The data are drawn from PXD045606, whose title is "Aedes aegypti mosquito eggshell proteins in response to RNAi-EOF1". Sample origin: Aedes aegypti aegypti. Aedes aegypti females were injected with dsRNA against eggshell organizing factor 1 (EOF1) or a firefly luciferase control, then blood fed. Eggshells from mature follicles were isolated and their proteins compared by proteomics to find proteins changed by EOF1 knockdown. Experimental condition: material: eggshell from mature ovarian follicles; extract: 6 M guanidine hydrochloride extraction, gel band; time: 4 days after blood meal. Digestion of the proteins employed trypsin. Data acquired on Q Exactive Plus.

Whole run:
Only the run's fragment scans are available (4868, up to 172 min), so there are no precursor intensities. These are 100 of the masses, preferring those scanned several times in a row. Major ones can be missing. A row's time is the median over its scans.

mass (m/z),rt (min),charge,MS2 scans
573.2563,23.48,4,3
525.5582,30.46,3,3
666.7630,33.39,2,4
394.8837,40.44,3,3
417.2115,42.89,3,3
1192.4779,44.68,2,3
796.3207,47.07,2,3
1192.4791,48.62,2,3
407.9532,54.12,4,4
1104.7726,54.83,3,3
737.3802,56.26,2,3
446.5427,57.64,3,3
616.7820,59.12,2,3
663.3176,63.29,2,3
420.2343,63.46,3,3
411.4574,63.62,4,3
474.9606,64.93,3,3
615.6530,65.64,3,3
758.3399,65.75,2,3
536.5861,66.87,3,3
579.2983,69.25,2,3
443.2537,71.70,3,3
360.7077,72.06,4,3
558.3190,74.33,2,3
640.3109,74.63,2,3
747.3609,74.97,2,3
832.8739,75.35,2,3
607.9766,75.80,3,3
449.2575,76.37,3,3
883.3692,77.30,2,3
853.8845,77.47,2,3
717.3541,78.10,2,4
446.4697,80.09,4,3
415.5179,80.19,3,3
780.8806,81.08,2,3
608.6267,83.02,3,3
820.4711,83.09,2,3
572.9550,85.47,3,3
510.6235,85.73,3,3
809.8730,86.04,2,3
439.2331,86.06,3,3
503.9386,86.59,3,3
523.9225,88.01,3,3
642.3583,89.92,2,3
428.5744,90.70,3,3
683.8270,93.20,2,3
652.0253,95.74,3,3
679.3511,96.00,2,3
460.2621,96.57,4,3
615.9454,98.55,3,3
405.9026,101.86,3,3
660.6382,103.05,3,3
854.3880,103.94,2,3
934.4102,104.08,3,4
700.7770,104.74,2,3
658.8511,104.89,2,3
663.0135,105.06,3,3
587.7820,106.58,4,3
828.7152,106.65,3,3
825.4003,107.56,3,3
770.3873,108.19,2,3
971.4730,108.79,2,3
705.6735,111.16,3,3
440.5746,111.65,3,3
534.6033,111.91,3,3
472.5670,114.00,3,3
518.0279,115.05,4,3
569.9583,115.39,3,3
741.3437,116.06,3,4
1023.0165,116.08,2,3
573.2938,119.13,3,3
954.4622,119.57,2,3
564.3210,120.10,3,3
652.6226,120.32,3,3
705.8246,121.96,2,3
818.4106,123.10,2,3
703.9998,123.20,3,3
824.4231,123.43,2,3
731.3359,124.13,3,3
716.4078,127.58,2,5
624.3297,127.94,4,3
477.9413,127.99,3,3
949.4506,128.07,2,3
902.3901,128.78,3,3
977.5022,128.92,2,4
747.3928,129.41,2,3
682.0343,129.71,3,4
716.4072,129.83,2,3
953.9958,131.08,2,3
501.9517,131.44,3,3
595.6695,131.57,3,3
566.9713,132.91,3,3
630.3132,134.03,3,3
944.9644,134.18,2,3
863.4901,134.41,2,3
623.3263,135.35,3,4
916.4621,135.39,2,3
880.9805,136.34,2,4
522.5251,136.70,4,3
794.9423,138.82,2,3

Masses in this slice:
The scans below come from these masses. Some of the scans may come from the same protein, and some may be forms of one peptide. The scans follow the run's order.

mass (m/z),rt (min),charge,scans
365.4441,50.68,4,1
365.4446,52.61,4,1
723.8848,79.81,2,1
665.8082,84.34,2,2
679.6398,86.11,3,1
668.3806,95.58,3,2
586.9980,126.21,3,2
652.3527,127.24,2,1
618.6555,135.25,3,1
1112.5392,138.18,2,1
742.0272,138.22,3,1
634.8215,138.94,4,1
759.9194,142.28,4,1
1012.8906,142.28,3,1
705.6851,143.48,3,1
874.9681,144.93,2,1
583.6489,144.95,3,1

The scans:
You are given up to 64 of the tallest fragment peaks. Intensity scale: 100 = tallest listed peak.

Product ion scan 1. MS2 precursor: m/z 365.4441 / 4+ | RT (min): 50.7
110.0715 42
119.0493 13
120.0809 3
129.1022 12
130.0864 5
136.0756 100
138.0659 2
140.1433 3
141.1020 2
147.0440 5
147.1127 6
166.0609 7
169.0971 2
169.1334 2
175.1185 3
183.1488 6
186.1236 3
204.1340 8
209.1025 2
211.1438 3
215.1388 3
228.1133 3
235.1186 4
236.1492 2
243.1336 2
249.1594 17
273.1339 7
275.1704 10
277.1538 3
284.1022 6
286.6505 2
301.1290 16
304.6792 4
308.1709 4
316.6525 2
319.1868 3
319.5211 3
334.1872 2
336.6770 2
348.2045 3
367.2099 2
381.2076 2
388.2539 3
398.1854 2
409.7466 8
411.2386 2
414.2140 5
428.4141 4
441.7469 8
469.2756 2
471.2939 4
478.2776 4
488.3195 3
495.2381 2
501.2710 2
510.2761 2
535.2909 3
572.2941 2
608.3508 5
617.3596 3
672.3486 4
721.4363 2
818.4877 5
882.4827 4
Fragment assignments: {"147.1127": "y(1)", "204.1340": "y(2)", "275.1704": "y(3)", "388.2539": "y(4)", "535.2909": "y(5)", "672.3486": "y(6)", "336.6770": "y(6)++", "882.4827": "y(8)", "441.7469": "y(8)++", "510.2761": "y(9)++", "277.1538": "b(2)", "129.1022": "y(1)-H2O", "130.0864": "y(1)-NH3", "186.1236": "y(2)-H2O", "471.2939": "y(5)-CH4SO", "608.3508": "y(6)-CH4SO", "304.6792": "y(6)-CH4SO++", "721.4363": "y(7)-CH4SO", "818.4877": "y(8)-CH4SO", "409.7466": "y(8)-CH4SO++", "478.2776": "y(9)-CH4SO++", "249.1594": "a(2)", "183.1488": "internal-PL-CO", "211.1438": "internal-PL", "235.1186": "internal-HP", "273.1339": "internal-YH-CO", "301.1290": "internal-YH", "348.2045": "internal-HPL", "398.1854": "internal-LHM[+15.9949]", "414.2140": "internal-LYH", "495.2381": "internal-PLHM[+15.9949]", "110.0715": "immonium H", "136.0756": "immonium Y"}
Leading candidate: YLYHPLHM[+15.9949]IAGK
Posterior probability: 0.99
Could also be: none
Source protein: Tubulin alpha chain (AaeL_AAEL004172, Q0IFT7)

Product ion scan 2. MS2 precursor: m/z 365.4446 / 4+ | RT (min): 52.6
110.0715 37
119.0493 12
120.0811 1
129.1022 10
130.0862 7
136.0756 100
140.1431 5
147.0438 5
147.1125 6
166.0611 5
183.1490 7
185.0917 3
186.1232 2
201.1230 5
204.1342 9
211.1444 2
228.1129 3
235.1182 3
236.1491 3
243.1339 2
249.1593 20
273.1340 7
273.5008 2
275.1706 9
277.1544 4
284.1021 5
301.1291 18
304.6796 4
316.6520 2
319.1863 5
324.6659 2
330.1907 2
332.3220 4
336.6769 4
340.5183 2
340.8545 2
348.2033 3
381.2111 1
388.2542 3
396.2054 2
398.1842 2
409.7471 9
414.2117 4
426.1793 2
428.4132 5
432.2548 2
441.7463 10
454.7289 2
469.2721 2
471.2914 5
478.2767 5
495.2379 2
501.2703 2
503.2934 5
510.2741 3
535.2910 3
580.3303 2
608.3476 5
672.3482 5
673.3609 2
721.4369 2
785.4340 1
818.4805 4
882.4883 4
The same precursor as scan 1, but 2 min later. Recurring here: that scan's y(3), y(4), y(5), y(6), y(6)++, y(8), y(8)++ and y(9)++.
Fragment assignments: {"147.1125": "y(1)", "204.1342": "y(2)", "275.1706": "y(3)", "388.2542": "y(4)", "535.2910": "y(5)", "672.3482": "y(6)", "336.6769": "y(6)++", "785.4340": "y(7)", "882.4883": "y(8)", "441.7463": "y(8)++", "510.2741": "y(9)++", "340.5183": "y(9)+++", "277.1544": "b(2)", "129.1022": "y(1)-H2O", "130.0862": "y(1)-NH3", "186.1232": "y(2)-H2O", "471.2914": "y(5)-CH4SO", "608.3476": "y(6)-CH4SO", "304.6796": "y(6)-CH4SO++", "721.4369": "y(7)-CH4SO", "409.7471": "y(8)-CH4SO++", "478.2767": "y(9)-CH4SO++", "249.1593": "a(2)", "183.1490": "internal-PL-CO", "211.1444": "internal-PL", "235.1182": "internal-HP", "273.1340": "internal-YH-CO", "301.1291": "internal-YH", "348.2033": "internal-HPL", "398.1842": "internal-YHP", "414.2117": "internal-LYH", "495.2379": "internal-PLHM[+15.9949]", "110.0715": "immonium H", "136.0756": "immonium Y", "340.8545": "y(9)+++ iso1"}
Leading candidate: YLYHPLHM[+15.9949]IAGK
Posterior probability: 0.99
Could also be: none
Source protein: Tubulin alpha chain (AaeL_AAEL004172, Q0IFT7)

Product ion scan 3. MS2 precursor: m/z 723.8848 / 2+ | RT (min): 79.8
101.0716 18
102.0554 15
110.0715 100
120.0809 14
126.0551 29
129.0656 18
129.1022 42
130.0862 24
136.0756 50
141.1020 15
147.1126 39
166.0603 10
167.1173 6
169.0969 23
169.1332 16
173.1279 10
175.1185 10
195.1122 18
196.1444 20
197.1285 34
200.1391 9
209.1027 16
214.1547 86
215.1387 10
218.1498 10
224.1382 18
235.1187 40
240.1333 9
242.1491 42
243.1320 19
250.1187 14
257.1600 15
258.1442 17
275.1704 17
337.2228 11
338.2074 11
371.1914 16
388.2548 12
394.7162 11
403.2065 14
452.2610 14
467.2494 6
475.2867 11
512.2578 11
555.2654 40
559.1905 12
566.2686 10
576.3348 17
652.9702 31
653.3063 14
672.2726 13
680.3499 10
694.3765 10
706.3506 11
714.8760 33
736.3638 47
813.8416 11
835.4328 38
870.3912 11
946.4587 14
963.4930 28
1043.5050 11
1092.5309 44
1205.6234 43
Fragment assignments: {"147.1126": "y(1)", "275.1704": "y(2)", "388.2548": "y(3)", "475.2867": "y(4)", "576.3348": "y(5)", "736.3638": "y(6)", "835.4328": "y(7)", "963.4930": "y(8)", "1092.5309": "y(9)", "1205.6234": "y(10)", "242.1491": "b(2)", "129.1022": "y(1)-H2O", "130.0862": "y(1)-NH3", "257.1600": "y(2)-H2O", "258.1442": "y(2)-NH3", "946.4587": "y(8)-NH3", "224.1382": "b(2)-H2O", "337.2228": "b(3)-H2O", "338.2074": "b(3)-NH3", "467.2494": "b(4)-NH3", "694.3765": "b(6)-NH3", "101.0716": "a(1)", "214.1547": "a(2)", "714.8760": "p-H2O++", "215.1387": "internal-IE-CO", "243.1320": "internal-IE", "371.1914": "internal-IEQ", "102.0554": "immonium E"}
Leading candidate: QIIEQVC[+57.0215]TSIQK
Posterior probability: 0.99
Could also be: none
Source protein: Tubulin alpha chain (AaeL_AAEL004172, Q0IFT7)

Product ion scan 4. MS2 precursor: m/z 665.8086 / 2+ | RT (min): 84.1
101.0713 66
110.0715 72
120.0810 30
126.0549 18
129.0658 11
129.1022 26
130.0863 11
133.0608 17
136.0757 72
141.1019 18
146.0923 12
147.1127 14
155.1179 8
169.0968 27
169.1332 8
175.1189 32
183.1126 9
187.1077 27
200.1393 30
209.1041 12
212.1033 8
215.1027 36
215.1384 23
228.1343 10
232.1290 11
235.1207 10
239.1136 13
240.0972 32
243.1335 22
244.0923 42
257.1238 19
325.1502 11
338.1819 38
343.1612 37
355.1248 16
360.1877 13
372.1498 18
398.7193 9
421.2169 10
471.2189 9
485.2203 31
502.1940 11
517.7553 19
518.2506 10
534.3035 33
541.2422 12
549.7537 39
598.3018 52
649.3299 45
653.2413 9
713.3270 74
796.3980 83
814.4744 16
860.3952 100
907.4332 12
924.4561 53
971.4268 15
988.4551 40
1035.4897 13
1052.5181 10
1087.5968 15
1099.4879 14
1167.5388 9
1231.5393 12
Fragment assignments: {"175.1189": "y(1)", "338.1819": "y(2)", "485.2203": "y(3)", "598.3018": "y(4)", "713.3270": "y(5)", "860.3952": "y(6)", "988.4551": "y(7)", "1231.5393": "y(9)", "215.1027": "b(2)", "343.1612": "b(3)", "471.2189": "b(4)", "421.2169": "y(3)-CH4SO", "534.3035": "y(4)-CH4SO", "649.3299": "y(5)-CH4SO", "796.3980": "y(6)-CH4SO", "924.4561": "y(7)-CH4SO", "971.4268": "y(7)-NH3", "1052.5181": "y(8)-CH4SO", "1099.4879": "y(8)-NH3", "549.7537": "y(8)-H2O++", "1167.5388": "y(9)-CH4SO", "325.1502": "b(3)-H2O", "187.1077": "a(2)", "244.0923": "internal-DQ", "257.1238": "internal-QQ", "372.1498": "internal-DQQ", "101.0713": "immonium Q", "120.0810": "immonium F", "136.0757": "immonium Y"}
Leading candidate: VDQQFDLM[+15.9949]YR
Posterior probability: 0.99
Could also be: none
Source protein: Tubulin alpha chain (AaeL_AAEL004172, Q0IFT7)

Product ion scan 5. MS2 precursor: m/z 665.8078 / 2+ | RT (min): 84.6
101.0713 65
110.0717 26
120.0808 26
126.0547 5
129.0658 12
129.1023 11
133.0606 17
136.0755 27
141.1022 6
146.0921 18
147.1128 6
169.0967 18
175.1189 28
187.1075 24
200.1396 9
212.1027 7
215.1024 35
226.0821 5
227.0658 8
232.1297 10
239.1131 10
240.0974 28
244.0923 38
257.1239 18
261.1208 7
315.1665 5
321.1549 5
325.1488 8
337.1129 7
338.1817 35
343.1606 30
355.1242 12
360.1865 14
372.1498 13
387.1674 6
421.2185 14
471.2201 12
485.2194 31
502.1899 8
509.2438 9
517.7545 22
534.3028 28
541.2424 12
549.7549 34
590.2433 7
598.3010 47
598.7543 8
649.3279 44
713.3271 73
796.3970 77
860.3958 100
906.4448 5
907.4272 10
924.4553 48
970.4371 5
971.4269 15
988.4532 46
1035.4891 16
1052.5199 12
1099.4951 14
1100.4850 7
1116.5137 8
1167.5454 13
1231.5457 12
The same precursor as scan 4. The peaks in common include that scan's y(1), y(2), y(3), y(4), y(5), y(6), y(7) and y(9).
Fragment assignments: {"175.1189": "y(1)", "338.1817": "y(2)", "485.2194": "y(3)", "598.3010": "y(4)", "713.3271": "y(5)", "860.3958": "y(6)", "988.4532": "y(7)", "1116.5137": "y(8)", "1231.5457": "y(9)", "215.1024": "b(2)", "343.1606": "b(3)", "471.2201": "b(4)", "321.1549": "y(2)-NH3", "421.2185": "y(3)-CH4SO", "534.3028": "y(4)-CH4SO", "649.3279": "y(5)-CH4SO", "796.3970": "y(6)-CH4SO", "924.4553": "y(7)-CH4SO", "970.4371": "y(7)-H2O", "971.4269": "y(7)-NH3", "1052.5199": "y(8)-CH4SO", "1099.4951": "y(8)-NH3", "549.7549": "y(8)-H2O++", "1167.5454": "y(9)-CH4SO", "325.1488": "b(3)-H2O", "187.1075": "a(2)", "315.1665": "a(3)", "244.0923": "internal-DQ", "257.1239": "internal-QQ", "372.1498": "internal-DQQ", "101.0713": "immonium Q", "120.0808": "immonium F", "136.0755": "immonium Y"}
Leading candidate: VDQQFDLM[+15.9949]YR
Posterior probability: 0.99
Could also be: none
Source protein: Tubulin alpha chain (AaeL_AAEL004172, Q0IFT7)

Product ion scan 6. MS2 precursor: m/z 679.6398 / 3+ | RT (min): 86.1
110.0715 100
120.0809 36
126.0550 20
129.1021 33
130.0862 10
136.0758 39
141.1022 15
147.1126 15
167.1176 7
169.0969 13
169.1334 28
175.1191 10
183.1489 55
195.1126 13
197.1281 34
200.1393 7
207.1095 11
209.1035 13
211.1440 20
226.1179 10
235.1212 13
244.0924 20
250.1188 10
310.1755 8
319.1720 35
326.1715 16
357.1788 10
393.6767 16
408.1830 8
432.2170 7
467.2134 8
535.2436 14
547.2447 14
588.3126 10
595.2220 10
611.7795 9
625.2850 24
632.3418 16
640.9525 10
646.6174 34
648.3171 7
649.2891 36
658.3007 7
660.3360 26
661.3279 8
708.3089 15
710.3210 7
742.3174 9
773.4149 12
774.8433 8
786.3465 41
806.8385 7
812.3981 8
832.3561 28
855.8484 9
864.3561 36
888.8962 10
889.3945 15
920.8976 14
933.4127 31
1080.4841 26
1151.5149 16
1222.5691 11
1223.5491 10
Fragment assignments: {"175.1191": "y(1)", "319.1720": "y(3)", "535.2436": "y(5)", "649.2891": "y(6)", "786.3465": "y(7)", "393.6767": "y(7)++", "933.4127": "y(8)", "467.2134": "y(8)++", "1080.4841": "y(9)", "1151.5149": "y(10)", "1222.5691": "y(11)", "611.7795": "y(11)++", "742.3174": "y(13)++", "806.8385": "y(14)++", "864.3561": "y(15)++", "920.8976": "y(16)++", "646.6174": "y(17)+++", "197.1281": "b(2)", "710.3210": "y(13)-CH4SO++", "774.8433": "y(14)-CH4SO++", "832.3561": "y(15)-CH4SO++", "855.8484": "y(15)-NH3++", "888.8962": "y(16)-CH4SO++", "169.1334": "a(2)", "183.1489": "internal-PI-CO", "211.1440": "internal-PI", "244.0924": "internal-EN", "326.1715": "internal-PID", "110.0715": "immonium H", "120.0809": "immonium F", "889.3945": "y(16)-CH4SO++ iso1"}
Leading candidate: VPIDENM[+15.9949]AAFFHNTDSGR
Posterior probability: 0.99
Could also be: none
Source protein: Tubulin alpha chain (AaeL_AAEL004172, Q0IFT7)

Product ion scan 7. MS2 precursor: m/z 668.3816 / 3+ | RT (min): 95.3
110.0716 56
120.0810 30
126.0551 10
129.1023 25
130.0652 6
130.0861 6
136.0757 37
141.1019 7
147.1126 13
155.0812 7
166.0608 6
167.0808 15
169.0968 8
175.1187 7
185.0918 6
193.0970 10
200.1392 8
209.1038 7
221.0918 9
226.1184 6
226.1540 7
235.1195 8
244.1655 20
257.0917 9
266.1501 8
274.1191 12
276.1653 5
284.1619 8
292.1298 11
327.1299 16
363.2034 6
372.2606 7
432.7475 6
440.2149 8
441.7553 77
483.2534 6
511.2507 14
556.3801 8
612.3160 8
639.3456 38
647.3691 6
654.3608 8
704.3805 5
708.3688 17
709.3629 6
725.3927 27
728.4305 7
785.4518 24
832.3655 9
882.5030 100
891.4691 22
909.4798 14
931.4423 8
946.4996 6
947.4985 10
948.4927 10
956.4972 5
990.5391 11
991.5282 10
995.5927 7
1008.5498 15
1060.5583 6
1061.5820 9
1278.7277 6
Fragment assignments: {"147.1126": "y(1)", "244.1655": "y(2)", "372.2606": "y(3)", "556.3801": "y(5)", "728.4305": "y(7)", "785.4518": "y(8)", "882.5030": "y(9)", "441.7553": "y(9)++", "995.5927": "y(10)", "654.3608": "b(6)", "725.3927": "b(7)", "909.4798": "b(9)", "1008.5498": "b(10)", "129.1023": "y(1)-H2O", "130.0861": "y(1)-NH3", "226.1540": "y(2)-H2O", "432.7475": "y(9)-H2O++", "708.3688": "b(7)-NH3", "891.4691": "b(9)-H2O", "990.5391": "b(10)-H2O", "991.5282": "b(10)-NH3", "141.1019": "internal-AP-CO", "155.0812": "internal-PG", "167.0808": "internal-PS-H2O", "169.0968": "internal-AP", "185.0918": "internal-PS", "200.1392": "internal-AK", "266.1501": "internal-PSV-H2O", "284.1619": "internal-PSV", "327.1299": "internal-PGGD", "440.2149": "internal-PGGDL", "511.2507": "internal-PGGDLA"}
Leading candidate: IGINQQAPSVLPGGDLAKPK
Posterior probability: 0.99
Could also be: none
Source protein: Tubulin alpha chain (AaeL_AAEL004172, Q0IFT7)

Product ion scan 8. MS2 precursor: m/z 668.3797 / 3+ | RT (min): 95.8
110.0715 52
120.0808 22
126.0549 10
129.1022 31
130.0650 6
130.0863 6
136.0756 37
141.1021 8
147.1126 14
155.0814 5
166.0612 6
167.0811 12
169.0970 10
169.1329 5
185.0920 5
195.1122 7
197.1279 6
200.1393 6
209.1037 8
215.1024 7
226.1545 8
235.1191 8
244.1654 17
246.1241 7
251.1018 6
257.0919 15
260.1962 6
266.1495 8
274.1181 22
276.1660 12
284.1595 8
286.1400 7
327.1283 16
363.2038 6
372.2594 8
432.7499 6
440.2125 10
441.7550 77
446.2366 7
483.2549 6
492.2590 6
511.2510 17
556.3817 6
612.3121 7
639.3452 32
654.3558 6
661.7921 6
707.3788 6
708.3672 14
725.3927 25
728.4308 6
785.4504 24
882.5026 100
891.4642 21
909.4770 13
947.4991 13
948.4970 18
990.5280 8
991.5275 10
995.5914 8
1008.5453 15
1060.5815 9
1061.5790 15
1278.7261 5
The same precursor as scan 7. The peaks in common include that scan's y(2), y(3), y(5), y(7), y(8), y(9), y(9)++ and y(10).
Fragment assignments: {"147.1126": "y(1)", "244.1654": "y(2)", "372.2594": "y(3)", "556.3817": "y(5)", "728.4308": "y(7)", "785.4504": "y(8)", "882.5026": "y(9)", "441.7550": "y(9)++", "995.5914": "y(10)", "654.3558": "b(6)", "725.3927": "b(7)", "909.4770": "b(9)", "1008.5453": "b(10)", "129.1022": "y(1)-H2O", "130.0863": "y(1)-NH3", "226.1545": "y(2)-H2O", "432.7499": "y(9)-H2O++", "707.3788": "b(7)-H2O", "708.3672": "b(7)-NH3", "891.4642": "b(9)-H2O", "990.5280": "b(10)-H2O", "991.5275": "b(10)-NH3", "141.1021": "internal-AP-CO", "155.0814": "internal-PG", "167.0811": "internal-PS-H2O", "169.0970": "internal-AP", "185.0920": "internal-PS", "200.1393": "internal-AK", "266.1495": "internal-PSV-H2O", "284.1595": "internal-PSV", "286.1400": "internal-GDL", "327.1283": "internal-PGGD", "440.2125": "internal-PGGDL", "511.2510": "internal-PGGDLA"}
Leading candidate: IGINQQAPSVLPGGDLAKPK
Posterior probability: 0.99
Could also be: none
Source protein: Tubulin alpha chain (AaeL_AAEL004172, Q0IFT7)

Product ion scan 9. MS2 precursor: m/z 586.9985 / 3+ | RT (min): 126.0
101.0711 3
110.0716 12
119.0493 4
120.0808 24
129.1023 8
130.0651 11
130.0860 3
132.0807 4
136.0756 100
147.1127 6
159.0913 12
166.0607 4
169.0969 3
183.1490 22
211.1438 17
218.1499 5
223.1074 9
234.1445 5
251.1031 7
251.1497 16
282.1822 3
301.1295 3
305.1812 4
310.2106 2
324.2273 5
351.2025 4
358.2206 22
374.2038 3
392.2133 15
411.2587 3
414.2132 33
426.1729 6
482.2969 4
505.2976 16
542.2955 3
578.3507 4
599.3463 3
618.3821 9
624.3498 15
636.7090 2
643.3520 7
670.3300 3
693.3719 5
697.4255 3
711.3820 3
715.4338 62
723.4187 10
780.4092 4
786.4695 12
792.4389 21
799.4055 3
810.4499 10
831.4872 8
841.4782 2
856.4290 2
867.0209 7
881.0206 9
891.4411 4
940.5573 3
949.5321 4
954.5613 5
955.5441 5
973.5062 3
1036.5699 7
Fragment assignments: {"147.1127": "y(1)", "234.1445": "y(2)", "305.1812": "y(3)", "392.2133": "y(4)", "505.2976": "y(5)", "618.3821": "y(6)", "715.4338": "y(7)", "358.2206": "y(7)++", "786.4695": "y(8)", "949.5321": "y(9)", "1036.5699": "y(10)", "251.1497": "b(2)", "414.2132": "b(3)", "624.3498": "b(5)", "723.4187": "b(6)", "810.4499": "b(7)", "973.5062": "b(8)", "129.1023": "y(1)-H2O", "130.0860": "y(1)-NH3", "374.2038": "y(4)-H2O", "697.4255": "y(7)-H2O", "792.4389": "b(7)-H2O", "169.0969": "internal-AP", "183.1490": "internal-PL-CO", "211.1438": "internal-PL", "223.1074": "internal-SY-CO", "251.1031": "internal-SY", "282.1822": "internal-APL", "301.1295": "internal-HY", "310.2106": "internal-PLV", "324.2273": "internal-PLL", "411.2587": "internal-PLLS", "482.2969": "internal-PLLSA", "110.0716": "immonium H", "136.0756": "immonium Y"}
Leading candidate: IHYPLVSYAPLLSASK
Posterior probability: 0.99
Could also be: none
Source protein: Tubulin alpha chain (AaeL_AAEL004172, Q0IFT7)

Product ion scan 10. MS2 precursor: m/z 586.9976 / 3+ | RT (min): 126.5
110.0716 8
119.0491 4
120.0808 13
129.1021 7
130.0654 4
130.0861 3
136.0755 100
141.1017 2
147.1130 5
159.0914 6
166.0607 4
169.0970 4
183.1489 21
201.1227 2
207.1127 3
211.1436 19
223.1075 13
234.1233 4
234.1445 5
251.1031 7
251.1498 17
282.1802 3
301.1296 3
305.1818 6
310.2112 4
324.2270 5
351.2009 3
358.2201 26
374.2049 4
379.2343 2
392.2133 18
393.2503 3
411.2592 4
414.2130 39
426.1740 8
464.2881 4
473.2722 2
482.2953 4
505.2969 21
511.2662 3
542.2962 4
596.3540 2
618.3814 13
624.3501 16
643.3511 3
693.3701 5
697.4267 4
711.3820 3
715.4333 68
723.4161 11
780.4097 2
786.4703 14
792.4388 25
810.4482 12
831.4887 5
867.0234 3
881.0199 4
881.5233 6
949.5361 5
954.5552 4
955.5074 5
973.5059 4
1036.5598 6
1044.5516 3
Same precursor as scan 9. The peaks in common include scan 9's y(4), y(5), y(6), y(7), y(7)++, y(8), y(9) and y(10).
Fragment assignments: {"147.1130": "y(1)", "234.1445": "y(2)", "305.1818": "y(3)", "392.2133": "y(4)", "505.2969": "y(5)", "618.3814": "y(6)", "715.4333": "y(7)", "358.2201": "y(7)++", "786.4703": "y(8)", "949.5361": "y(9)", "1036.5598": "y(10)", "251.1498": "b(2)", "414.2130": "b(3)", "511.2662": "b(4)", "624.3501": "b(5)", "723.4161": "b(6)", "810.4482": "b(7)", "973.5059": "b(8)", "1044.5516": "b(9)", "129.1021": "y(1)-H2O", "130.0861": "y(1)-NH3", "374.2049": "y(4)-H2O", "697.4267": "y(7)-H2O", "792.4388": "b(7)-H2O", "955.5074": "b(8)-H2O", "596.3540": "a(5)", "141.1017": "internal-AP-CO", "169.0970": "internal-AP", "183.1489": "internal-PL-CO", "201.1227": "internal-LS", "211.1436": "internal-PL", "223.1075": "internal-SY-CO", "251.1031": "internal-SY", "282.1802": "internal-APL", "301.1296": "internal-HY", "310.2112": "internal-PLV", "324.2270": "internal-PLL", "411.2592": "internal-PLLS", "473.2722": "internal-YPLV", "482.2953": "internal-PLLSA", "110.0716": "immonium H", "136.0755": "immonium Y"}
Leading candidate: IHYPLVSYAPLLSASK
Posterior probability: 0.99
Could also be: none
Source protein: Tubulin alpha chain (AaeL_AAEL004172, Q0IFT7)

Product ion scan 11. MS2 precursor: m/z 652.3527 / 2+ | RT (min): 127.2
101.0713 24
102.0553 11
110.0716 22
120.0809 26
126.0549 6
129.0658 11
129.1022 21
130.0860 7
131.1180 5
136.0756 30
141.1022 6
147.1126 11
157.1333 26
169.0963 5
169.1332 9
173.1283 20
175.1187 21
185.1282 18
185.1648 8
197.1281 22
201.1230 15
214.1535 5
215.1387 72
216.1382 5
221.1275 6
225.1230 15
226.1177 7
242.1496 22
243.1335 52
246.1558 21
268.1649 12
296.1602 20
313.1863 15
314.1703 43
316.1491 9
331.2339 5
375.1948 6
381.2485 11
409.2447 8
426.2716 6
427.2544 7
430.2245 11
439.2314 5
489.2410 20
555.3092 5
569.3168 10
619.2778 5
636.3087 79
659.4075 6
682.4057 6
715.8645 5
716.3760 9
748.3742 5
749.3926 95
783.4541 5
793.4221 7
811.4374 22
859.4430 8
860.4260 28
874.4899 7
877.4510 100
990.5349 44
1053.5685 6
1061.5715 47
Fragment assignments: {"175.1187": "y(1)", "246.1558": "y(2)", "375.1948": "y(3)", "489.2410": "y(4)", "636.3087": "y(5)", "749.3926": "y(6)", "877.4510": "y(7)", "439.2314": "y(7)++", "990.5349": "y(8)", "1061.5715": "y(9)", "243.1335": "b(2)", "314.1703": "b(3)", "427.2544": "b(4)", "555.3092": "b(5)", "619.2778": "y(5)-NH3", "859.4430": "y(7)-H2O", "860.4260": "y(7)-NH3", "430.2245": "y(7)-H2O++", "225.1230": "b(2)-H2O", "296.1602": "b(3)-H2O", "409.2447": "b(4)-H2O", "102.0553": "a(1)", "215.1387": "a(2)", "157.1333": "internal-LA-CO", "185.1282": "internal-LA", "214.1535": "internal-LQ-CO", "242.1496": "internal-LQ", "313.1863": "internal-ALQ", "426.2716": "internal-LALQ", "101.0713": "immonium Q", "120.0809": "immonium F"}
Leading candidate: ELALQIFNEAR
Posterior probability: 0.99
Could also be: none
Source protein: RNA helicase (AaeL_AAEL004978, Q17BF7)
Probably mixed in: RNVQALEIELQSQLALK [z=3] - y(1) 147.1126, y(3) 331.2339, b(5) 569.3168, y(6) 659.4075, b(7) 811.4374, b(9) 1053.5685

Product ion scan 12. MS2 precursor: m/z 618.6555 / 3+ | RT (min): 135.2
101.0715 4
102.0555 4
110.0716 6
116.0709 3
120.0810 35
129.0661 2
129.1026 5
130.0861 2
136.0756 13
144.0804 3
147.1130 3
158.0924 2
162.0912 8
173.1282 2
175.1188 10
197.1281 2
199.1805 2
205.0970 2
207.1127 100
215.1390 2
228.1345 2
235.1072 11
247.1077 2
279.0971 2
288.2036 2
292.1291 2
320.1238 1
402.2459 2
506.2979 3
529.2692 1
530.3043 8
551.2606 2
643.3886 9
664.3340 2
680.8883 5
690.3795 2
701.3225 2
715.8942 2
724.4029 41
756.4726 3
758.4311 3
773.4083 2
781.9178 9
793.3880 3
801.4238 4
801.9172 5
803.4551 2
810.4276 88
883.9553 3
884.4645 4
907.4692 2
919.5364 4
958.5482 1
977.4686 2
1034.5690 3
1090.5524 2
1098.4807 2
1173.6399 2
Fragment assignments: {"175.1188": "y(1)", "288.2036": "y(2)", "402.2459": "y(3)", "530.3043": "y(4)", "643.3886": "y(5)", "756.4726": "y(6)", "919.5364": "y(7)", "1034.5690": "y(8)", "680.8883": "y(11)++", "724.4029": "y(12)++", "781.9178": "y(13)++", "810.4276": "y(14)++", "883.9553": "y(15)++", "235.1072": "b(2)", "292.1291": "b(3)", "1098.4807": "b(10)", "158.0924": "y(1)-NH3", "1173.6399": "y(9)-NH3", "715.8942": "y(12)-NH3++", "773.4083": "y(13)-NH3++", "801.4238": "y(14)-H2O++", "801.9172": "y(14)-NH3++", "207.1127": "a(2)", "205.0970": "internal-FG", "228.1345": "internal-NI", "279.0971": "internal-DY", "320.1238": "internal-FGD", "101.0715": "immonium Q", "120.0810": "immonium F", "136.0756": "immonium Y", "884.4645": "y(15)++ iso1"}
Leading candidate: SFGDSGLRDYLLQNIR
Posterior probability: 0.99
Could also be: none
Source protein: RNA helicase (AaeL_AAEL004978, Q17BF7)

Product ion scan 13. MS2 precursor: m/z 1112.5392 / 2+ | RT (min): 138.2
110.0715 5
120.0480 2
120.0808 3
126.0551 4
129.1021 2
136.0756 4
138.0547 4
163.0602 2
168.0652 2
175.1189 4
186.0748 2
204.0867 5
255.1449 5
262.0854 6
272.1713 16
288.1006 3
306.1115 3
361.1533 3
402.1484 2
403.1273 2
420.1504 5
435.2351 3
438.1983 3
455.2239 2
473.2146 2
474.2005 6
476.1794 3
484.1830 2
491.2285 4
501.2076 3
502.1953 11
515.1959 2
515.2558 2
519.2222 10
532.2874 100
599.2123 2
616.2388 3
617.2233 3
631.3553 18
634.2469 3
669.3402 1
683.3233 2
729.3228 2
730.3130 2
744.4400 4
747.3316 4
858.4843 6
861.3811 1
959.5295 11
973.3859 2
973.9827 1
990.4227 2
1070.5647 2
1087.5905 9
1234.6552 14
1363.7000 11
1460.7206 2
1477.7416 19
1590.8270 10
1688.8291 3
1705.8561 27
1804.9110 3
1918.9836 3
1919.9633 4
Fragment assignments: {"175.1189": "y(1)", "272.1713": "y(2)", "435.2351": "y(3)", "532.2874": "y(4)", "631.3553": "y(5)", "744.4400": "y(6)", "858.4843": "y(7)", "959.5295": "y(8)", "1087.5905": "y(9)", "1234.6552": "y(10)", "1363.7000": "y(11)", "1477.7416": "y(12)", "1590.8270": "y(13)", "1705.8561": "y(14)", "1804.9110": "y(15)", "306.1115": "b(3)", "420.1504": "b(4)", "519.2222": "b(5)", "634.2469": "b(6)", "747.3316": "b(7)", "861.3811": "b(8)", "990.4227": "b(9)", "255.1449": "y(2)-NH3", "515.2558": "y(4)-NH3", "1070.5647": "y(9)-NH3", "1460.7206": "y(12)-NH3", "1688.8291": "y(14)-NH3", "288.1006": "b(3)-H2O", "402.1484": "b(4)-H2O", "403.1273": "b(4)-NH3", "455.2239": "b(5)-CH4SO", "501.2076": "b(5)-H2O", "502.1953": "b(5)-NH3", "616.2388": "b(6)-H2O", "617.2233": "b(6)-NH3", "729.3228": "b(7)-H2O", "730.3130": "b(7)-NH3", "973.3859": "b(9)-NH3", "491.2285": "a(5)", "262.0854": "internal-M[+15.9949]N", "361.1533": "internal-M[+15.9949]NV", "476.1794": "internal-M[+15.9949]NVD", "120.0808": "immonium F", "136.0756": "immonium Y"}
Leading candidate: GTM[+15.9949]NVDLNEFQTNLVPYPR
Posterior probability: 0.99
Could also be: none
Source protein: Tubulin alpha chain (AaeL_AAEL004172, Q0IFT7)

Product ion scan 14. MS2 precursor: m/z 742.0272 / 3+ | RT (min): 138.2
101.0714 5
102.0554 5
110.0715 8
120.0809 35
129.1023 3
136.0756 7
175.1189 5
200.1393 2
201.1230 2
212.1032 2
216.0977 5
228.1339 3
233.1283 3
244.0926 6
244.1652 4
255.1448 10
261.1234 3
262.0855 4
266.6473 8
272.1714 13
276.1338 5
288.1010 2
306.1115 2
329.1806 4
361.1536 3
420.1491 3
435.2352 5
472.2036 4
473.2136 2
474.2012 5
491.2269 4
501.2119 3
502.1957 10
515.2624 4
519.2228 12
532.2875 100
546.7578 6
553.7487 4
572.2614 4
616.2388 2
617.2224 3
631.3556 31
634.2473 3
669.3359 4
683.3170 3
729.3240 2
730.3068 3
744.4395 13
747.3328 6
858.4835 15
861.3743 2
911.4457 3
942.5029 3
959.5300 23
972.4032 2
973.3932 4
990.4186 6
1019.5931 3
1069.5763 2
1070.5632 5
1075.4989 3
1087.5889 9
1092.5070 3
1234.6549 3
Same neutral mass as scan 13, at another charge and at about the same time. The peaks in common include scan 13's y(3), y(4), y(5), y(6), y(7), y(8), y(9) and y(10).
Fragment assignments: {"175.1189": "y(1)", "272.1714": "y(2)", "435.2352": "y(3)", "532.2875": "y(4)", "266.6473": "y(4)++", "631.3556": "y(5)", "744.4395": "y(6)", "858.4835": "y(7)", "959.5300": "y(8)", "1087.5889": "y(9)", "1234.6549": "y(10)", "306.1115": "b(3)", "519.2228": "b(5)", "634.2473": "b(6)", "747.3328": "b(7)", "861.3743": "b(8)", "990.4186": "b(9)", "255.1448": "y(2)-NH3", "515.2624": "y(4)-NH3", "942.5029": "y(8)-NH3", "1069.5763": "y(9)-H2O", "1070.5632": "y(9)-NH3", "288.1010": "b(3)-H2O", "501.2119": "b(5)-H2O", "502.1957": "b(5)-NH3", "616.2388": "b(6)-H2O", "617.2224": "b(6)-NH3", "729.3240": "b(7)-H2O", "730.3068": "b(7)-NH3", "972.4032": "b(9)-H2O", "973.3932": "b(9)-NH3", "491.2269": "a(5)", "200.1393": "internal-LN-CO", "216.0977": "internal-TN", "228.1339": "internal-LN", "233.1283": "internal-PY-CO", "244.0926": "internal-NE", "261.1234": "internal-PY", "262.0855": "internal-M[+15.9949]N", "276.1338": "internal-FQ", "329.1806": "internal-TNL", "361.1536": "internal-M[+15.9949]NV", "472.2036": "internal-DLNE", "101.0714": "immonium Q", "102.0554": "immonium E", "120.0809": "immonium F", "136.0756": "immonium Y"}
Leading candidate: GTM[+15.9949]NVDLNEFQTNLVPYPR
Posterior probability: 0.99
Could also be: none
Source protein: Tubulin alpha chain (AaeL_AAEL004172, Q0IFT7)

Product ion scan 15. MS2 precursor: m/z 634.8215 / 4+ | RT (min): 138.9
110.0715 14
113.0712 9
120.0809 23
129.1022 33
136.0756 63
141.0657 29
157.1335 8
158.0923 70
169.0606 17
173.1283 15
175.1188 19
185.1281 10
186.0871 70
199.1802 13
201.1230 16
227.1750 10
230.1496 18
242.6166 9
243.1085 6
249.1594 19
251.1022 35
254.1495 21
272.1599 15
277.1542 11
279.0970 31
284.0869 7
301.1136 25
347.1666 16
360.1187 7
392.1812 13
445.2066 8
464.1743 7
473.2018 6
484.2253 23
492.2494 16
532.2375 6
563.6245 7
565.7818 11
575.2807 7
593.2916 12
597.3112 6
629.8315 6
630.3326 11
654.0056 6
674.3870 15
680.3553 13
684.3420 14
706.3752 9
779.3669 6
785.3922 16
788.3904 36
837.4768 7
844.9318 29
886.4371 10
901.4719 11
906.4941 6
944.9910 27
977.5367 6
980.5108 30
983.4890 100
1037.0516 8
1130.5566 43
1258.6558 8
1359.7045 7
Fragment assignments: {"175.1188": "y(1)", "347.1666": "y(3)", "484.2253": "y(4)", "242.6166": "y(4)++", "597.3112": "y(5)", "684.3420": "y(6)", "785.3922": "y(7)", "886.4371": "y(8)", "983.4890": "y(9)", "492.2494": "y(9)++", "1130.5566": "y(10)", "565.7818": "y(10)++", "1258.6558": "y(11)", "629.8315": "y(11)++", "1359.7045": "y(12)", "680.3553": "y(12)++", "788.3904": "y(14)++", "844.9318": "y(15)++", "563.6245": "y(15)+++", "901.4719": "y(16)++", "944.9910": "y(17)++", "630.3326": "y(17)+++", "980.5108": "y(18)++", "654.0056": "y(18)+++", "1037.0516": "y(19)++", "186.0871": "b(2)", "301.1136": "b(3)", "464.1743": "b(4)", "169.0606": "b(2)-NH3", "284.0869": "b(3)-NH3", "158.0923": "a(2)", "157.1335": "internal-LA-CO", "173.1283": "internal-SL-CO", "185.1281": "internal-LA", "199.1802": "internal-LL-CO", "201.1230": "internal-SL", "227.1750": "internal-LL", "230.1496": "internal-TK", "249.1594": "internal-YL-CO", "251.1022": "internal-DY-CO", "254.1495": "internal-LAS-H2O", "272.1599": "internal-LAS", "277.1542": "internal-YL", "279.0970": "internal-DY", "392.1812": "internal-DYL", "110.0715": "immonium H", "120.0809": "immonium F", "136.0756": "immonium Y"}
Leading candidate: NADYLASLLSETKFPTTSIHGDR
Posterior probability: 0.99
Could also be: none
Source protein: RNA helicase (AaeL_AAEL004978, Q17BF7)

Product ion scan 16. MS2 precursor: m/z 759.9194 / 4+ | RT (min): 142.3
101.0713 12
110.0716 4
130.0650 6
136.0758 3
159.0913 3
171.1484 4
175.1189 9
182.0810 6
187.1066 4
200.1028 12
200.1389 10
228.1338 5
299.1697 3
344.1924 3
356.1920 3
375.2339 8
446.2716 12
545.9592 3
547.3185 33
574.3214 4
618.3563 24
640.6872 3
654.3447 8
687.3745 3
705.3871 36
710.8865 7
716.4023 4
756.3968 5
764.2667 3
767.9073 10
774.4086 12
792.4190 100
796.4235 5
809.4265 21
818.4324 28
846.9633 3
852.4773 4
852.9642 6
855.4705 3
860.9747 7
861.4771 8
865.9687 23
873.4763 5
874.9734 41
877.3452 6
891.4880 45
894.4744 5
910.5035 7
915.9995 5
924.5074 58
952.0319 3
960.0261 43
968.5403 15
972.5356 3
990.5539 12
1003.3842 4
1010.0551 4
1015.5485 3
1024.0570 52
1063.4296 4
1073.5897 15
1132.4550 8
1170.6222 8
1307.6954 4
Fragment assignments: {"175.1189": "y(1)", "375.2339": "y(3)", "446.2716": "y(4)", "547.3185": "y(5)", "618.3563": "y(6)", "705.3871": "y(7)", "792.4190": "y(8)", "891.4880": "y(9)", "990.5539": "y(10)", "228.1338": "b(2)", "356.1920": "b(3)", "894.4744": "b(8)", "1170.6222": "b(10)", "654.3447": "b(11)++", "710.8865": "b(12)++", "767.9073": "b(13)++", "818.4324": "b(14)++", "545.9592": "b(14)+++", "874.9734": "b(15)++", "924.5074": "b(16)++", "960.0261": "b(17)++", "1024.0570": "b(18)++", "1073.5897": "b(19)++", "687.3745": "y(7)-H2O", "344.1924": "y(7)-H2O++", "774.4086": "y(8)-H2O", "873.4763": "y(9)-H2O", "972.5356": "y(10)-H2O", "809.4265": "b(14)-H2O++", "865.9687": "b(15)-H2O++", "915.9995": "b(16)-NH3++", "1015.5485": "b(18)-NH3++", "200.1389": "a(2)", "187.1066": "internal-VS", "200.1028": "internal-AQ", "299.1697": "internal-QIG", "101.0713": "immonium Q", "110.0716": "immonium H", "136.0758": "immonium Y"}
Leading candidate: NLQIGRPDYIHLNTLVAQVVSSATASLR
Posterior probability: 0.99
Could also be: none
Source protein: Tubulin alpha chain (AaeL_AAEL004172, Q0IFT7)

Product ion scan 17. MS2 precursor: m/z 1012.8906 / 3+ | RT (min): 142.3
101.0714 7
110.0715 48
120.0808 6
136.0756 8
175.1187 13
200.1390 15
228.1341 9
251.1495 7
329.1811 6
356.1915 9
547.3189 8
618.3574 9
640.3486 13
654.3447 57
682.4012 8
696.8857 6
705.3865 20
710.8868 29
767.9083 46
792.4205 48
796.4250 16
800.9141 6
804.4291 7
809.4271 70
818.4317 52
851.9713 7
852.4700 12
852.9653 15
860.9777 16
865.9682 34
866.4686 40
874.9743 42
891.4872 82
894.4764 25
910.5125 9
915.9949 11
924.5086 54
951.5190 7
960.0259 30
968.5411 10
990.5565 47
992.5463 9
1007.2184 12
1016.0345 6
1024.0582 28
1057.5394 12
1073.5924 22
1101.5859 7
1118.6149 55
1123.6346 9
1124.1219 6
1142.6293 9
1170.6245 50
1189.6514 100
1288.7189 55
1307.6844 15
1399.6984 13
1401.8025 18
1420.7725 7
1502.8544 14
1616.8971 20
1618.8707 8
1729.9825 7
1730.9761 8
The same neutral mass as scan 16, at another charge and at about the same time. Recurring here: that scan's b(19)++, y(1), y(5), y(6), y(7), y(8), y(9) and y(10).
Fragment assignments: {"175.1187": "y(1)", "547.3189": "y(5)", "618.3574": "y(6)", "705.3865": "y(7)", "792.4205": "y(8)", "891.4872": "y(9)", "990.5565": "y(10)", "1118.6149": "y(11)", "1189.6514": "y(12)", "1288.7189": "y(13)", "1401.8025": "y(14)", "1502.8544": "y(15)", "1616.8971": "y(16)", "1729.9825": "y(17)", "228.1341": "b(2)", "356.1915": "b(3)", "682.4012": "b(6)", "894.4764": "b(8)", "1057.5394": "b(9)", "1170.6245": "b(10)", "1307.6844": "b(11)", "654.3447": "b(11)++", "1420.7725": "b(12)", "710.8868": "b(12)++", "767.9083": "b(13)++", "818.4317": "b(14)++", "874.9743": "b(15)++", "924.5086": "b(16)++", "960.0259": "b(17)++", "1024.0582": "b(18)++", "1073.5924": "b(19)++", "1101.5859": "y(11)-NH3", "809.4271": "b(14)-H2O++", "865.9682": "b(15)-H2O++", "866.4686": "b(15)-NH3++", "915.9949": "b(16)-NH3++", "951.5190": "b(17)-NH3++", "200.1390": "a(2)", "1142.6293": "a(10)", "1007.2184": "p-NH3+++", "251.1495": "internal-IH", "329.1811": "internal-LNT", "101.0714": "immonium Q", "110.0715": "immonium H", "136.0756": "immonium Y", "1730.9761": "y(17) iso1"}
Leading candidate: NLQIGRPDYIHLNTLVAQVVSSATASLR
Posterior probability: 0.99
Could also be: none
Source protein: Tubulin alpha chain (AaeL_AAEL004172, Q0IFT7)

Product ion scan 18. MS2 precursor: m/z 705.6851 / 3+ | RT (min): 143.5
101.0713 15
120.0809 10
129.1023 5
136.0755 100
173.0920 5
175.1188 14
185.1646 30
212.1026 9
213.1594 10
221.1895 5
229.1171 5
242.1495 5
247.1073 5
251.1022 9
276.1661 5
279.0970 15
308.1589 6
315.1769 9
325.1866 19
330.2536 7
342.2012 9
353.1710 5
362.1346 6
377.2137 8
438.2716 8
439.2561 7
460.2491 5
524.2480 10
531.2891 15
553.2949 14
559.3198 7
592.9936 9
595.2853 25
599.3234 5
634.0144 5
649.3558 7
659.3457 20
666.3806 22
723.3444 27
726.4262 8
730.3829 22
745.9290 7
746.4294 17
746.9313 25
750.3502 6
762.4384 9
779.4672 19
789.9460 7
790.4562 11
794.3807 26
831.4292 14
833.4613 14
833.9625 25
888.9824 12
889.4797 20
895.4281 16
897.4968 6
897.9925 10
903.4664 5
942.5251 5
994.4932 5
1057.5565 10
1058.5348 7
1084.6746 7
Fragment assignments: {"175.1188": "y(1)", "276.1661": "y(2)", "377.2137": "y(3)", "524.2480": "y(4)", "595.2853": "y(5)", "723.3444": "y(6)", "794.3807": "y(7)", "895.4281": "y(8)", "212.1026": "b(2)", "325.1866": "b(3)", "438.2716": "b(4)", "553.2949": "b(5)", "666.3806": "b(6)", "779.4672": "b(7)", "942.5251": "b(8)", "1057.5565": "b(9)", "460.2491": "y(4)-CH4SO", "531.2891": "y(5)-CH4SO", "659.3457": "y(6)-CH4SO", "353.1710": "y(6)-H2O++", "730.3829": "y(7)-CH4SO", "831.4292": "y(8)-CH4SO", "994.4932": "y(9)-CH4SO", "308.1589": "b(3)-NH3", "649.3558": "b(6)-NH3", "762.4384": "b(7)-NH3", "173.0920": "internal-TA", "229.1171": "internal-ID", "251.1022": "internal-YD-CO", "279.0970": "internal-YD", "342.2012": "internal-LID", "439.2561": "internal-PLID", "101.0713": "immonium Q", "136.0755": "immonium Y"}
Leading candidate: NPLIDLLYDYTAQAM[+15.9949]TTR
Posterior probability: 0.99
Could also be: none
Source protein: Uncharacterized protein (5568474, A0A6I8TEM9)

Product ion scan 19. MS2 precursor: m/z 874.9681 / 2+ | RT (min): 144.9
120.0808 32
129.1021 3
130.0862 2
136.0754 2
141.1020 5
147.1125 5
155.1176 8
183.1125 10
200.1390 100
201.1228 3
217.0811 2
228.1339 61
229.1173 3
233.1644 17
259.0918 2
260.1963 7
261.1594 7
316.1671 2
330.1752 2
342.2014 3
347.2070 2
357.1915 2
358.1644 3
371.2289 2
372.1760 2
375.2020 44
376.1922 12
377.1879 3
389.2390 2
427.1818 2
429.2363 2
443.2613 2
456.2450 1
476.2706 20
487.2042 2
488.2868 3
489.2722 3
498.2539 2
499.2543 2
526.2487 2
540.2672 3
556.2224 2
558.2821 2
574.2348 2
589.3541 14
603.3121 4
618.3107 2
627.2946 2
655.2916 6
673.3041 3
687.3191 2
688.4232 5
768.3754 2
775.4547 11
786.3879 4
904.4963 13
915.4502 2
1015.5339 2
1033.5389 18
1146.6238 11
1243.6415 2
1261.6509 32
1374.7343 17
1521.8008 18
Fragment assignments: {"147.1125": "y(1)", "260.1963": "y(2)", "389.2390": "y(3)", "476.2706": "y(4)", "589.3541": "y(5)", "688.4232": "y(6)", "775.4547": "y(7)", "904.4963": "y(8)", "1033.5389": "y(9)", "1146.6238": "y(10)", "1261.6509": "y(11)", "1374.7343": "y(12)", "1521.8008": "y(13)", "228.1339": "b(2)", "375.2020": "b(3)", "488.2868": "b(4)", "603.3121": "b(5)", "129.1021": "y(1)-H2O", "130.0862": "y(1)-NH3", "371.2289": "y(3)-H2O", "1015.5339": "y(9)-H2O", "1243.6415": "y(11)-H2O", "357.1915": "b(3)-H2O", "200.1390": "a(2)", "347.2070": "a(3)", "183.1125": "internal-IS-H2O", "201.1228": "internal-IS", "217.0811": "internal-ES", "229.1173": "internal-ID", "233.1644": "internal-IF-CO", "259.0918": "internal-EE", "261.1594": "internal-IF", "342.2014": "internal-IDL", "372.1760": "internal-LEE", "429.2363": "internal-ESVI", "487.2042": "internal-DLEE", "489.2722": "internal-IFID", "120.0808": "immonium F"}
Leading candidate: NIFIDLEESVISELK
Posterior probability: 0.99
Could also be: none
Source protein: Tubulin alpha chain (AaeL_AAEL004172, Q0IFT7)

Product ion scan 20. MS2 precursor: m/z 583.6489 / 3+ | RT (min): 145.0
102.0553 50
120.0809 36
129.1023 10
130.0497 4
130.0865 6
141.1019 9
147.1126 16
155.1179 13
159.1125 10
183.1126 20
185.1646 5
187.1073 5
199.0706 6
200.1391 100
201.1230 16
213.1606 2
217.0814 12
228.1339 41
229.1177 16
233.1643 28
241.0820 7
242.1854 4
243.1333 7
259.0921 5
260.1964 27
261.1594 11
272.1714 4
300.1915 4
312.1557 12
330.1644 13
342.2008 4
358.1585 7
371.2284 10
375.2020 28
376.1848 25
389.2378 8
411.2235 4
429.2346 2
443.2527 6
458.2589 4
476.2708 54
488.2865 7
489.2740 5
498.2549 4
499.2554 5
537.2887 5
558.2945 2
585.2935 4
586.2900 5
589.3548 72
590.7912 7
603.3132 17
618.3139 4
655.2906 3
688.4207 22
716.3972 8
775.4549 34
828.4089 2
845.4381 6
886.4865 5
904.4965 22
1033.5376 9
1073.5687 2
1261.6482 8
The same neutral mass as scan 19, in a different charge state and at about the same time. The peaks in common include scan 19's y(3), y(4), y(5), y(6), y(7), y(8), y(9) and y(11).
Fragment assignments: {"147.1126": "y(1)", "260.1964": "y(2)", "389.2378": "y(3)", "476.2708": "y(4)", "589.3548": "y(5)", "688.4207": "y(6)", "775.4549": "y(7)", "904.4965": "y(8)", "1033.5376": "y(9)", "1261.6482": "y(11)", "228.1339": "b(2)", "375.2020": "b(3)", "488.2865": "b(4)", "603.3132": "b(5)", "716.3972": "b(6)", "845.4381": "b(7)", "129.1023": "y(1)-H2O", "130.0865": "y(1)-NH3", "242.1854": "y(2)-H2O", "371.2284": "y(3)-H2O", "458.2589": "y(4)-H2O", "886.4865": "y(8)-H2O", "586.2900": "b(5)-NH3", "828.4089": "b(7)-NH3", "200.1391": "a(2)", "159.1125": "internal-SV-CO", "183.1126": "internal-IS-H2O", "185.1646": "internal-VI-CO", "187.1073": "internal-SV", "199.0706": "internal-ES-H2O", "201.1230": "internal-IS", "213.1606": "internal-VI", "217.0814": "internal-ES", "229.1177": "internal-ID", "233.1643": "internal-IF-CO", "241.0820": "internal-EE-H2O", "243.1333": "internal-LE", "259.0921": "internal-EE", "261.1594": "internal-IF", "300.1915": "internal-SVI", "312.1557": "internal-ISE-H2O", "330.1644": "internal-ISE", "342.2008": "internal-IDL", "358.1585": "internal-DLE", "376.1848": "internal-FID", "429.2346": "internal-ESVI", "443.2527": "internal-ISEL", "102.0553": "immonium E", "120.0809": "immonium F"}
Leading candidate: NIFIDLEESVISELK
Posterior probability: 0.99
Could also be: none
Source protein: Tubulin alpha chain (AaeL_AAEL004172, Q0IFT7)

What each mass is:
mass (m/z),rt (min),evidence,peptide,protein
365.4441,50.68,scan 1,YLYHPLHM[+15.9949]IAGK,Tubulin alpha chain (Q0IFT7)
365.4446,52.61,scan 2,YLYHPLHM[+15.9949]IAGK,Tubulin alpha chain (Q0IFT7)
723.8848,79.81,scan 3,QIIEQVC[+57.0215]TSIQK,Tubulin alpha chain (Q0IFT7)
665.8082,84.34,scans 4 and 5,VDQQFDLM[+15.9949]YR,Tubulin alpha chain (Q0IFT7)
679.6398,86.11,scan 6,VPIDENM[+15.9949]AAFFHNTDSGR,Tubulin alpha chain (Q0IFT7)
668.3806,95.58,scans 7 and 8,IGINQQAPSVLPGGDLAKPK,Tubulin alpha chain (Q0IFT7)
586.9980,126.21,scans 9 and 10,IHYPLVSYAPLLSASK,Tubulin alpha chain (Q0IFT7)
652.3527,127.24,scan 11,ELALQIFNEAR,RNA helicase (Q17BF7)
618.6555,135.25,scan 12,SFGDSGLRDYLLQNIR,RNA helicase (Q17BF7)
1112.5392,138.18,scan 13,GTM[+15.9949]NVDLNEFQTNLVPYPR,Tubulin alpha chain (Q0IFT7)
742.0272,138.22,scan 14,GTM[+15.9949]NVDLNEFQTNLVPYPR,Tubulin alpha chain (Q0IFT7)
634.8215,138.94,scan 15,NADYLASLLSETKFPTTSIHGDR,RNA helicase (Q17BF7)
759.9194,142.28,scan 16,NLQIGRPDYIHLNTLVAQVVSSATASLR,Tubulin alpha chain (Q0IFT7)
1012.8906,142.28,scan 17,NLQIGRPDYIHLNTLVAQVVSSATASLR,Tubulin alpha chain (Q0IFT7)
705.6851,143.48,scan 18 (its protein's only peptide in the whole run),NPLIDLLYDYTAQAM[+15.9949]TTR,Uncharacterized protein (A0A6I8TEM9) (rests on one peptide)
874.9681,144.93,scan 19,NIFIDLEESVISELK,Tubulin alpha chain (Q0IFT7)
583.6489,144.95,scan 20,NIFIDLEESVISELK,Tubulin alpha chain (Q0IFT7)

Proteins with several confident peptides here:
- Scans 1, 2, 3, 4, 5, 6, 7, 8, 9, 10, 13, 14, 16, 17, 19 and 20: 9 peptides of Tubulin alpha chain (AaeL_AAEL004172, Q0IFT7). These scans cover residues 48-65, 70-84, 90-101, 118-129, 221-248, 251-285, 358-377 and 396-405 of its 456 residues.
- Scans 11, 12 and 15: 3 peptides of RNA helicase (AaeL_AAEL004978, Q17BF7). These scans cover residues 216-231, 299-309 and 474-496 of its 638 residues.